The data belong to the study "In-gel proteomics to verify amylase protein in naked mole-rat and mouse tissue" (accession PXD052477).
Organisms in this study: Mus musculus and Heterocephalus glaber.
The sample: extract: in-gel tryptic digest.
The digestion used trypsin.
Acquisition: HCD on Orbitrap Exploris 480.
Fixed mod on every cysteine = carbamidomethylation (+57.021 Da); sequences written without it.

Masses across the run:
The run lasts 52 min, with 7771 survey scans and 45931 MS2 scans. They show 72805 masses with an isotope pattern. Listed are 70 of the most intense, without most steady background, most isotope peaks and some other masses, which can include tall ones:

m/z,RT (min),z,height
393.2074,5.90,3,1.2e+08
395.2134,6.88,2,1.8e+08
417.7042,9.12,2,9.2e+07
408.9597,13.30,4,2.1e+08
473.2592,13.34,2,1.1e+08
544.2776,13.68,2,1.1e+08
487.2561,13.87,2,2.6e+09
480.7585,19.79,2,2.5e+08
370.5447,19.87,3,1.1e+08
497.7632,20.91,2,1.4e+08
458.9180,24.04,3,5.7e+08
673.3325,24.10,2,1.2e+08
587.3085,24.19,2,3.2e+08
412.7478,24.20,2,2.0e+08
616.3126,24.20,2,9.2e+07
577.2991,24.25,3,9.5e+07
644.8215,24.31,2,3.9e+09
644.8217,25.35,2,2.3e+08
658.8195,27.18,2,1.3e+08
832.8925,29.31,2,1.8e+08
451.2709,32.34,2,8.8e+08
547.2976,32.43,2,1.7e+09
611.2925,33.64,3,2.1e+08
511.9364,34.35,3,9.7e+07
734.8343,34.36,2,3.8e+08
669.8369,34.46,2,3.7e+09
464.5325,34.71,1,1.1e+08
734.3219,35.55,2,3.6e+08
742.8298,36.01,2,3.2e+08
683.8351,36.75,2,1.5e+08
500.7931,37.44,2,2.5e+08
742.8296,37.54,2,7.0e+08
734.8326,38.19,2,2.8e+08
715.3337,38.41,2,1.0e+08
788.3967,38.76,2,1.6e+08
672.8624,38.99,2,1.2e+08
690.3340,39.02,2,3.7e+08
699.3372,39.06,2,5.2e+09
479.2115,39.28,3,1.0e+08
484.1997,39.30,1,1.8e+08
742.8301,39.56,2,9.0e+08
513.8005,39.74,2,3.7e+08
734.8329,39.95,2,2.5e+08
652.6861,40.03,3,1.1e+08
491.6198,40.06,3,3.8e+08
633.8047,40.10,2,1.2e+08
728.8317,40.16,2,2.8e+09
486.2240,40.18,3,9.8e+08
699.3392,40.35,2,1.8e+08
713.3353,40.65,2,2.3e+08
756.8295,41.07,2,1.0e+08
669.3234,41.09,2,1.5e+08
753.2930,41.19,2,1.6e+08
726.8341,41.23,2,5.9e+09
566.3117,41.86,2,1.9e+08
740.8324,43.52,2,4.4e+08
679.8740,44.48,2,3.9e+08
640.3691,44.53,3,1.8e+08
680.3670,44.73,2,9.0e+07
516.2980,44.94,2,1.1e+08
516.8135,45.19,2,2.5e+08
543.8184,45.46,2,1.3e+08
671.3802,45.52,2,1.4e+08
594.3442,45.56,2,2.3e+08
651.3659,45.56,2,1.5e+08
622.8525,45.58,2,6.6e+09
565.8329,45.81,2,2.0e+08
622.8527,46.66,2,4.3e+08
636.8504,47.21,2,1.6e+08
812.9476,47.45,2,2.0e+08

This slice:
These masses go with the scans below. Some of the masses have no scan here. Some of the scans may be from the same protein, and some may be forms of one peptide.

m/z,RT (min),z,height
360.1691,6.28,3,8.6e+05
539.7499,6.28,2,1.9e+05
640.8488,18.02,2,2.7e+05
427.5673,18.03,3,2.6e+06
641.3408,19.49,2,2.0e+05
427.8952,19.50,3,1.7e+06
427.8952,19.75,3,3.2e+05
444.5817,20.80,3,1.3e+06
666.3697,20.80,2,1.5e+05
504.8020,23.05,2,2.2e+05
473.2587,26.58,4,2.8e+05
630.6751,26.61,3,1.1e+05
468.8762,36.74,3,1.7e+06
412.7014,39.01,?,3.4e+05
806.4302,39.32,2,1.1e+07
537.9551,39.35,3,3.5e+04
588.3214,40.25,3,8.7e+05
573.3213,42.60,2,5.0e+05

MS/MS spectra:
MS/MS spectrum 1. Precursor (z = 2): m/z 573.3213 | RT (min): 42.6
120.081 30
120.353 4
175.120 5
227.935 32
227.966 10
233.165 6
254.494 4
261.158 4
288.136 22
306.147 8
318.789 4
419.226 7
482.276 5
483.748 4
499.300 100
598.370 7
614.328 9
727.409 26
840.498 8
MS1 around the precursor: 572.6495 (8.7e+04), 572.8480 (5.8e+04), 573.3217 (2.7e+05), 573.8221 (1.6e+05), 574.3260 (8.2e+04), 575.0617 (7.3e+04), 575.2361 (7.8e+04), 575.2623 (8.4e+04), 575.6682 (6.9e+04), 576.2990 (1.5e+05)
Putative IDs: no confident match

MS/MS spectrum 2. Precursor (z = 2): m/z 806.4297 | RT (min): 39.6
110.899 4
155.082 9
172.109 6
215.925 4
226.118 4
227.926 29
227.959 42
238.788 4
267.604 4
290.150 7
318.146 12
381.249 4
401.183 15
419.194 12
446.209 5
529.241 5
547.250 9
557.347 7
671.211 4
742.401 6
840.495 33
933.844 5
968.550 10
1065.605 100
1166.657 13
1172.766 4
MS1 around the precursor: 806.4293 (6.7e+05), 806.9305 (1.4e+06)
Putative IDs:
1) GAPGYTPGAPSVPTLAR: probable, 90%
Source protein: LIM domain-binding protein 3 (GW7_16417, G5APG1, Heterocephalus glaber)
Peak assignments: 557.347 (y5), 840.495 (y8), 968.550 (y10), 1065.605 (y11), 1166.657 (y12), 742.401 (y15²⁺), 226.118 (b3), 446.209 (b5), 547.250 (b6), 529.241 (b6-H2O), 155.082 (internal-PG), 318.146 (internal-PGY), 419.194 (internal-PGYT)

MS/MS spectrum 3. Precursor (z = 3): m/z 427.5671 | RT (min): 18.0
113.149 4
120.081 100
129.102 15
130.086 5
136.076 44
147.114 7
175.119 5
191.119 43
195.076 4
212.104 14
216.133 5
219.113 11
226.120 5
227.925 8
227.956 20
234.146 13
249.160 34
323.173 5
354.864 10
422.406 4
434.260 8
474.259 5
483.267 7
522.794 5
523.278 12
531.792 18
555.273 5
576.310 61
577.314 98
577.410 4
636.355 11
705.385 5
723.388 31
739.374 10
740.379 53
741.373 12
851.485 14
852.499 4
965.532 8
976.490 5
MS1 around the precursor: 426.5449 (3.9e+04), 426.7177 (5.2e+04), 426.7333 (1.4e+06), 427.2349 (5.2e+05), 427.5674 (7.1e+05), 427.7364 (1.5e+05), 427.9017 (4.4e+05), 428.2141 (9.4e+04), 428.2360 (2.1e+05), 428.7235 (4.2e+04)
Putative IDs:
1) FAPNKSTTSISK: secure, 99%
Source protein: LIM domain-binding protein 3 (GW7_16417, G5APG1, Heterocephalus glaber)
Peak assignments: 147.114 (y1), 234.146 (y2), 434.260 (y4), 636.355 (y6), 723.388 (y7), 851.485 (y8), 965.532 (y9), 483.267 (y9²⁺), 531.792 (y10²⁺), 354.864 (y10³⁺), 219.113 (b2), 323.173 (b6²⁺), 129.102 (y1-H2O), 130.086 (y1-NH3), 216.133 (y2-H2O), 705.385 (y7-H2O), 474.259 (y9-H2O²⁺), 522.794 (y10-H2O²⁺), 523.278 (y10-NH3²⁺), 191.119 (a2), 212.104 (internal-PN), 120.081 (immonium F)

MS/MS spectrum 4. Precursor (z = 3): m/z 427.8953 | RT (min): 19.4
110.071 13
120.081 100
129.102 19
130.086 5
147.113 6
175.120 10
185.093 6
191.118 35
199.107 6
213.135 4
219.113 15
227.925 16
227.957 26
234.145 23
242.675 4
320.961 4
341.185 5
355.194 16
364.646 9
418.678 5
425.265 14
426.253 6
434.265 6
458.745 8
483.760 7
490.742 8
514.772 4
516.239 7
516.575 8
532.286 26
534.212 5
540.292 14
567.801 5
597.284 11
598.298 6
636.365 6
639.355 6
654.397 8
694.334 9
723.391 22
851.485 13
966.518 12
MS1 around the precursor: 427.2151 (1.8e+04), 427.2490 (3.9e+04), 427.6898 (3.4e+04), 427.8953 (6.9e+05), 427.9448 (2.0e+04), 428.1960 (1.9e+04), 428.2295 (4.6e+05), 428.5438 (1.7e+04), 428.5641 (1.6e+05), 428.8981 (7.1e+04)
Against scan 3, the neutral mass is about 0.98 Da heavier. The peaks in common include that scan's b2, y1, y2, y4, y6, y7 and y8. Moved by the same mass, divided by the ion's charge: that scan's y9 to 966.518, y9²⁺ to 483.760, y10²⁺ to 532.286, y10³⁺ to 355.194.
Putative IDs:
1) FAPN(+0.98)KSTTSISK: secure, 99%
Source protein: LIM domain-binding protein 3 (GW7_16417, G5APG1, Heterocephalus glaber)
Peak assignments: 147.113 (y1), 234.145 (y2), 434.265 (y4), 636.365 (y6), 723.391 (y7), 851.485 (y8), 426.253 (y8²⁺), 966.518 (y9), 483.760 (y9²⁺), 532.286 (y10²⁺), 355.194 (y10³⁺), 567.801 (y11²⁺), 219.113 (b2), 129.102 (y1-H2O), 130.086 (y1-NH3), 191.118 (a2), 341.185 (internal-PN(+0.98)K), 120.081 (immonium F)

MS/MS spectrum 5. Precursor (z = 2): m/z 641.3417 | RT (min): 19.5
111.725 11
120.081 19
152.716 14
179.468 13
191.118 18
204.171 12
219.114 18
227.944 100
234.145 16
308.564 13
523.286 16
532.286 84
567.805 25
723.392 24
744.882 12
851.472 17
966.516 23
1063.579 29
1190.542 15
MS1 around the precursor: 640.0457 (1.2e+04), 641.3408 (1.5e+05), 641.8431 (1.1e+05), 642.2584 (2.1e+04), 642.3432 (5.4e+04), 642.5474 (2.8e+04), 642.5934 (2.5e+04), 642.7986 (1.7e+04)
Same neutral mass as scan 4, in a different charge state and at about the same time. The peaks in common include that scan's b2, y2, y7, y9, y10²⁺ and y11²⁺.
Putative IDs:
1) FAPN(+0.98)KSTTSISK: secure, 98%
Source protein: LIM domain-binding protein 3 (GW7_16417, G5APG1, Heterocephalus glaber)
Peak assignments: 234.145 (y2), 723.392 (y7), 966.516 (y9), 1063.579 (y10), 532.286 (y10²⁺), 567.805 (y11²⁺), 219.114 (b2), 523.286 (y10-H2O²⁺), 191.118 (a2), 120.081 (immonium F)

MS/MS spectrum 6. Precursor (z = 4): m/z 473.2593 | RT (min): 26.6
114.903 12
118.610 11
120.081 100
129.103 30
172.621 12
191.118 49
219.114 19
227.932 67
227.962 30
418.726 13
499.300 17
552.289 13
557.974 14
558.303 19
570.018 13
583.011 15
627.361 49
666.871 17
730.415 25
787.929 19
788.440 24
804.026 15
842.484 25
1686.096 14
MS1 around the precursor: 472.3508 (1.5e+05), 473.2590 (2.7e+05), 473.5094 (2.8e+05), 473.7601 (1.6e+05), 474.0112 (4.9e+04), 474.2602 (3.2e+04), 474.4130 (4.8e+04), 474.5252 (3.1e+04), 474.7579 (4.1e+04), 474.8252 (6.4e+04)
Against scan 4, this peptide measures about 608.34 Da heavier. Recurring here: scan 4's b2. Shifted by that mass, divided by the ion's charge: scan 4's y2 to 842.484 (y7 here), y8²⁺ to 730.415 (y13²⁺ here), y9²⁺ to 787.929 (y14²⁺ here), y10³⁺ to 557.974 (y15³⁺ here).
Putative IDs:
1) FAPN(+0.98)KSTTSISKQNLPR: probable, 85%
Source protein: LIM domain-binding protein 3 (GW7_16417, G5APG1, Heterocephalus glaber)
Peak assignments: 499.300 (y4), 627.361 (y5), 842.484 (y7), 730.415 (y13²⁺), 787.929 (y14²⁺), 557.974 (y15³⁺), 219.114 (b2), 191.118 (a2), 120.081 (immonium F)

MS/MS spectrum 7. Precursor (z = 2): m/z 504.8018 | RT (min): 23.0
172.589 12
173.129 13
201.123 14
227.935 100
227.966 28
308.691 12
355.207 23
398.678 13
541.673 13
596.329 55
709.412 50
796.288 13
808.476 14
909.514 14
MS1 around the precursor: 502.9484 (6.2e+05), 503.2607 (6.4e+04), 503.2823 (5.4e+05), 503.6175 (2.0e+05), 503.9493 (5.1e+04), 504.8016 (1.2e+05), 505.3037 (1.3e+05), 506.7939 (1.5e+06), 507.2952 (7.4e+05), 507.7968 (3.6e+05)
Putative IDs:
1) VTVLGHVQR: secure, 99%
Source protein: ATP-dependent 6-phosphofructokinase (GW7_07004, G5BWB9, Heterocephalus glaber) (or a close relative)
Peak assignments: 596.329 (y5), 709.412 (y6), 355.207 (y6²⁺), 808.476 (y7), 909.514 (y8), 201.123 (b2), 173.129 (a2)

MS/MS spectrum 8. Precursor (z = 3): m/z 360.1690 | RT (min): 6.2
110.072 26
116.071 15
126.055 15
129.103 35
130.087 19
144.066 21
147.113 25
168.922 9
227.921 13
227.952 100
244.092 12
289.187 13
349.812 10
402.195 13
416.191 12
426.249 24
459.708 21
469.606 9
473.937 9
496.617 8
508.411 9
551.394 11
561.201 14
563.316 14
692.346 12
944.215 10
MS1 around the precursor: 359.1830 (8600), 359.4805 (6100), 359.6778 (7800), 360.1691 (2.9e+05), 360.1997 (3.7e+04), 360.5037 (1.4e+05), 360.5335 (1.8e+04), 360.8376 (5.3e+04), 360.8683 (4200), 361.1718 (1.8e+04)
Putative IDs:
1) (+42.01)-TNEEHHAAK: secure, 99%
Source protein: ATP-dependent 6-phosphofructokinase (GW7_07004, G5BWB9, Heterocephalus glaber)
Peak assignments: 147.113 (y1), 289.187 (y3), 426.249 (y4), 563.316 (y5), 692.346 (y6), 144.066 (b1), 129.103 (y1-H2O), 130.087 (y1-NH3), 402.195 (y7-H2O²⁺), 459.708 (y8-NH3²⁺), 116.071 (a1), 244.092 (internal-NE), 110.072 (immonium H)

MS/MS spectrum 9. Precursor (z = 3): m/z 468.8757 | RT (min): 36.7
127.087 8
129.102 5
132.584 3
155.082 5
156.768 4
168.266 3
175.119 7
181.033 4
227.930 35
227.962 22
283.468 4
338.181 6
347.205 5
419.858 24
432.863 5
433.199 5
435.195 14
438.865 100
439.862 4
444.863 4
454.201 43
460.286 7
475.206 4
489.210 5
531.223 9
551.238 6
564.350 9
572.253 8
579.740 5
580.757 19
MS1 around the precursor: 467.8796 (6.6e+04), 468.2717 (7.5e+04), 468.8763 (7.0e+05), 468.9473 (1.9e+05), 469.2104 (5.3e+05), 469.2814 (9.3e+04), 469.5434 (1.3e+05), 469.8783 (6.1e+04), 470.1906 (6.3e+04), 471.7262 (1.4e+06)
Putative IDs: not identified

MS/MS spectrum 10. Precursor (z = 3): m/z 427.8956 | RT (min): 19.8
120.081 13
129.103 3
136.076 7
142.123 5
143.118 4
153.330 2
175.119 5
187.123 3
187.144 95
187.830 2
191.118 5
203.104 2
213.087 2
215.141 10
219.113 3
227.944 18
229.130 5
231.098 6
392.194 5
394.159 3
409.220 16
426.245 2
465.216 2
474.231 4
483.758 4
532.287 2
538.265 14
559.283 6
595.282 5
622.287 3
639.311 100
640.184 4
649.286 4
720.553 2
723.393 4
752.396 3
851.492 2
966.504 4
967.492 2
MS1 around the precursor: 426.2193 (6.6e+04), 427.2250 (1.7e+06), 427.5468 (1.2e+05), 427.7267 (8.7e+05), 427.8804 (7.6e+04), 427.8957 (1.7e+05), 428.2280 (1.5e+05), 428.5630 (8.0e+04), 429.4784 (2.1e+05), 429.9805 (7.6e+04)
The same precursor as scan 4 and at about the same time. The peaks in common include that scan's b2, y7, y8, y8²⁺, y9, y9²⁺ and y10²⁺.
Putative IDs:
1) FAPN(+0.98)KSTTSISK: favoured, 65%
Source protein: LIM domain-binding protein 3 (GW7_16417, G5APG1, Heterocephalus glaber), if the peptide is right
Peak assignments: 723.393 (y7), 851.492 (y8), 426.245 (y8²⁺), 966.504 (y9), 483.758 (y9²⁺), 532.287 (y10²⁺), 219.113 (b2), 559.283 (b5), 129.103 (y1-H2O), 191.118 (a2), 120.081 (immonium F)

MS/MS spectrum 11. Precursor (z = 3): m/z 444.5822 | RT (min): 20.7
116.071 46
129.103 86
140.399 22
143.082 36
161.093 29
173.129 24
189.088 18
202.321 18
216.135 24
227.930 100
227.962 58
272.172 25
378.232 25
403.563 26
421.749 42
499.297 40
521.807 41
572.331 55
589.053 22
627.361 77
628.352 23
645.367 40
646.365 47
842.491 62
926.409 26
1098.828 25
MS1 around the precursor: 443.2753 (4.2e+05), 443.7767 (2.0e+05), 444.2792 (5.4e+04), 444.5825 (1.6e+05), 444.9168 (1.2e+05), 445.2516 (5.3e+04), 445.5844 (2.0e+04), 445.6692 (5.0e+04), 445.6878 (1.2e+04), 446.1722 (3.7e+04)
Relative to scan 6, this peptide measures about 558.28 Da lighter. Recurring here: scan 6's y4, y5 and y7.
Putative IDs:
1) STTSISKQNLPR: secure, 99%
Source protein: LIM domain-binding protein 3 (GW7_16417, G5APG1, Heterocephalus glaber)
Peak assignments: 272.172 (y2), 499.297 (y4), 627.361 (y5), 378.232 (y6²⁺), 842.491 (y7), 421.749 (y7²⁺), 521.807 (y9²⁺), 572.331 (y10²⁺), 189.088 (b2), 161.093 (a2)

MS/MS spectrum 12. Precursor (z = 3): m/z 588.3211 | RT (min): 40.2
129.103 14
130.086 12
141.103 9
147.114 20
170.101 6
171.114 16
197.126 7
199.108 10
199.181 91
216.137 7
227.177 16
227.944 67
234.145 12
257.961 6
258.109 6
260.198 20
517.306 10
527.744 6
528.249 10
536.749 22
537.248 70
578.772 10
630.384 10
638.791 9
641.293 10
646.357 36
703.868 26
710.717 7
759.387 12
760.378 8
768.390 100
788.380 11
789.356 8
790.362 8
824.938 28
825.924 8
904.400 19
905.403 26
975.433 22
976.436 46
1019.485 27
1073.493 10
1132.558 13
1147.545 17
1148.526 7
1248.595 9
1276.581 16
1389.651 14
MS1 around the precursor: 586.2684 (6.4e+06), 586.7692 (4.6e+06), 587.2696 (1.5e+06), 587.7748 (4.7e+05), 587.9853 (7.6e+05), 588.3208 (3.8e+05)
Putative IDs:
1) LIEDGRGYEVIQEIK via the M+1 peak: secure, 99%
Source protein: RNA-binding protein RO60 (TROVE2, G5ASG4, Heterocephalus glaber)
Peak assignments: 147.114 (y1), 260.198 (y2), 517.306 (y4), 630.384 (y5), 646.357 (y11²⁺), 703.868 (y12²⁺), 768.390 (y13²⁺), 824.938 (y14²⁺), 227.177 (b2), 1132.558 (b10), 129.103 (y1-H2O), 130.086 (y1-NH3), 759.387 (y13-H2O²⁺), 199.181 (a2), 258.109 (internal-QE)

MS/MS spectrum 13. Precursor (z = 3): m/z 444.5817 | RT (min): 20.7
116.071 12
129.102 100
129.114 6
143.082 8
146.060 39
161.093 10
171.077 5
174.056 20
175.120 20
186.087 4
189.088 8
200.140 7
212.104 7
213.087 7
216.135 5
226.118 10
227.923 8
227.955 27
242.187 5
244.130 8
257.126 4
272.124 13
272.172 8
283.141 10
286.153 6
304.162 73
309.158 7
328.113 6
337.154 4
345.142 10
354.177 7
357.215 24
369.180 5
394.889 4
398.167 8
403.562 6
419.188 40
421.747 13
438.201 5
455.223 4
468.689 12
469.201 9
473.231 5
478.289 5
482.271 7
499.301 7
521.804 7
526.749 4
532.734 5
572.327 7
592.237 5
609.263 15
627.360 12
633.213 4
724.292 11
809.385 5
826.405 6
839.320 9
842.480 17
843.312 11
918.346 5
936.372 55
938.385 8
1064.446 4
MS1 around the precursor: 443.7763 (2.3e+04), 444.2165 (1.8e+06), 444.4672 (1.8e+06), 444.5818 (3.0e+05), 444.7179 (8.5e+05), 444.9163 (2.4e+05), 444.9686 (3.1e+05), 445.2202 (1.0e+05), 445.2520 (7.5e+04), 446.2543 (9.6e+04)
The same precursor as scan 11 and at about the same time. The peaks in common include scan 11's b2, y2, y4, y5, y7, y7²⁺, y9²⁺ and y10²⁺.
Putative IDs:
1) STTSISKQNLPR: secure, 99%
Source protein: LIM domain-binding protein 3 (GW7_16417, G5APG1, Heterocephalus glaber)
Peak assignments: 175.120 (y1), 272.172 (y2), 499.301 (y4), 627.360 (y5), 842.480 (y7), 421.747 (y7²⁺), 478.289 (y8²⁺), 521.804 (y9²⁺), 572.327 (y10²⁺), 189.088 (b2), 482.271 (y4-NH3), 171.077 (b2-H2O), 272.124 (b3-H2O), 161.093 (a2), 129.114 (immonium R)

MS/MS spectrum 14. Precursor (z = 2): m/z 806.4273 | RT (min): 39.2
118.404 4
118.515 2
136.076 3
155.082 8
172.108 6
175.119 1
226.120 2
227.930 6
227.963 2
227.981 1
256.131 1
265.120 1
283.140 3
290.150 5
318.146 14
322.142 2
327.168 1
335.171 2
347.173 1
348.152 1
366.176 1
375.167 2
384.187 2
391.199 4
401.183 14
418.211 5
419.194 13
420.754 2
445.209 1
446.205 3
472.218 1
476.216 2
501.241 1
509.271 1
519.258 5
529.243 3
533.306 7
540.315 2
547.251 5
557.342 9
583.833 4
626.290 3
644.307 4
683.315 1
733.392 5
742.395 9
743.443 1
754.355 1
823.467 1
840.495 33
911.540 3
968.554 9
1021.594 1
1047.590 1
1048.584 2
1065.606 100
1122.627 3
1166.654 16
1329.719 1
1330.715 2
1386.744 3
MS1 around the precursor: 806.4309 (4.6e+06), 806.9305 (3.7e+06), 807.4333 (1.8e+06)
Same precursor as scan 2 and at about the same time. Shared peaks include that scan's b5, b6, y5, y8, y10, y11, y12 and y15²⁺.
Putative IDs:
1) GAPGYTPGAPSVPTLAR: secure, 99%
Source protein: LIM domain-binding protein 3 (GW7_16417, G5APG1, Heterocephalus glaber)
Peak assignments: 175.119 (y1), 557.342 (y5), 743.443 (y7), 840.495 (y8), 420.754 (y8²⁺), 911.540 (y9), 968.554 (y10), 1065.606 (y11), 533.306 (y11²⁺), 1166.654 (y12), 583.833 (y12²⁺), 1329.719 (y13), 1386.744 (y14), 742.395 (y15²⁺), 226.120 (b3), 283.140 (b4), 446.205 (b5), 547.251 (b6), 644.307 (b7), 540.315 (y5-NH3), 823.467 (y8-NH3), 1047.590 (y11-H2O), 1048.584 (y11-NH3), 733.392 (y15-H2O²⁺), 529.243 (b6-H2O), 626.290 (b7-H2O), 683.315 (b8-H2O), 754.355 (b9-H2O), 418.211 (a5), 519.258 (a6), 155.082 (internal-PG), 256.131 (internal-TPG), 265.120 (internal-YT), 318.146 (internal-PGY), 322.142 (internal-GYT), 327.168 (internal-TPGA), 419.194 (internal-PGYT), 509.271 (internal-PGAPSV), 136.076 (immonium Y), 1330.715 (y13 iso1)

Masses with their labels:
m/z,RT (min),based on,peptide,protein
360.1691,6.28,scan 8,(+42.01)-TNEEHHAAK,ATP-dependent 6-phosphofructokinase (G5BWB9)
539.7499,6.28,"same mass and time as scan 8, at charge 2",(+42.01)-TNEEHHAAK,ATP-dependent 6-phosphofructokinase (G5BWB9)
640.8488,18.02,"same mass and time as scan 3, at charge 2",FAPNKSTTSISK,LIM domain-binding protein 3 (G5APG1)
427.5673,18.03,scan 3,FAPNKSTTSISK,LIM domain-binding protein 3 (G5APG1)
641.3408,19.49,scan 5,FAPN(+0.98)KSTTSISK,LIM domain-binding protein 3 (G5APG1)
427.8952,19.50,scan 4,FAPN(+0.98)KSTTSISK,LIM domain-binding protein 3 (G5APG1)
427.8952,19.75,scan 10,FAPN(+0.98)KSTTSISK (uncertain),"LIM domain-binding protein 3 (G5APG1), if the peptide is right"
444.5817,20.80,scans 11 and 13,STTSISKQNLPR,LIM domain-binding protein 3 (G5APG1)
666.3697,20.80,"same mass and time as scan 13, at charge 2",STTSISKQNLPR,LIM domain-binding protein 3 (G5APG1)
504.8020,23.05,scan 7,VTVLGHVQR,ATP-dependent 6-phosphofructokinase (G5BWB9) (or a close relative)
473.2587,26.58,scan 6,FAPN(+0.98)KSTTSISKQNLPR,LIM domain-binding protein 3 (G5APG1)
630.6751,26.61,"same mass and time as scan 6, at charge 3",FAPN(+0.98)KSTTSISKQNLPR,LIM domain-binding protein 3 (G5APG1)
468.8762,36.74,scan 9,unassigned,-
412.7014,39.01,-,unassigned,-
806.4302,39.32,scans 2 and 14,GAPGYTPGAPSVPTLAR,LIM domain-binding protein 3 (G5APG1)
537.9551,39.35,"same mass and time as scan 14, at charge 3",GAPGYTPGAPSVPTLAR,LIM domain-binding protein 3 (G5APG1)
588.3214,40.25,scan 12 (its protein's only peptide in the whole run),LIEDGRGYEVIQEIK via the M+1 peak,TROVE2 (rests on one peptide)
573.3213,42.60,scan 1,unassigned,-

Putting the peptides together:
- Scans 2, 3, 4, 5, 6, 11, 13 and 14: 4 peptides of LIM domain-binding protein 3 (GW7_16417, G5APG1, Heterocephalus glaber). These scans cover residues 496-529 of its 696 residues. Scan 10 may belong here too.
- Scans 7 and 8: 2 peptides of ATP-dependent 6-phosphofructokinase (GW7_07004, G5BWB9, Heterocephalus glaber). These scans cover residues 58-66 and 349-357 of its 836 residues. 1 of the peptides could also come from a close relative.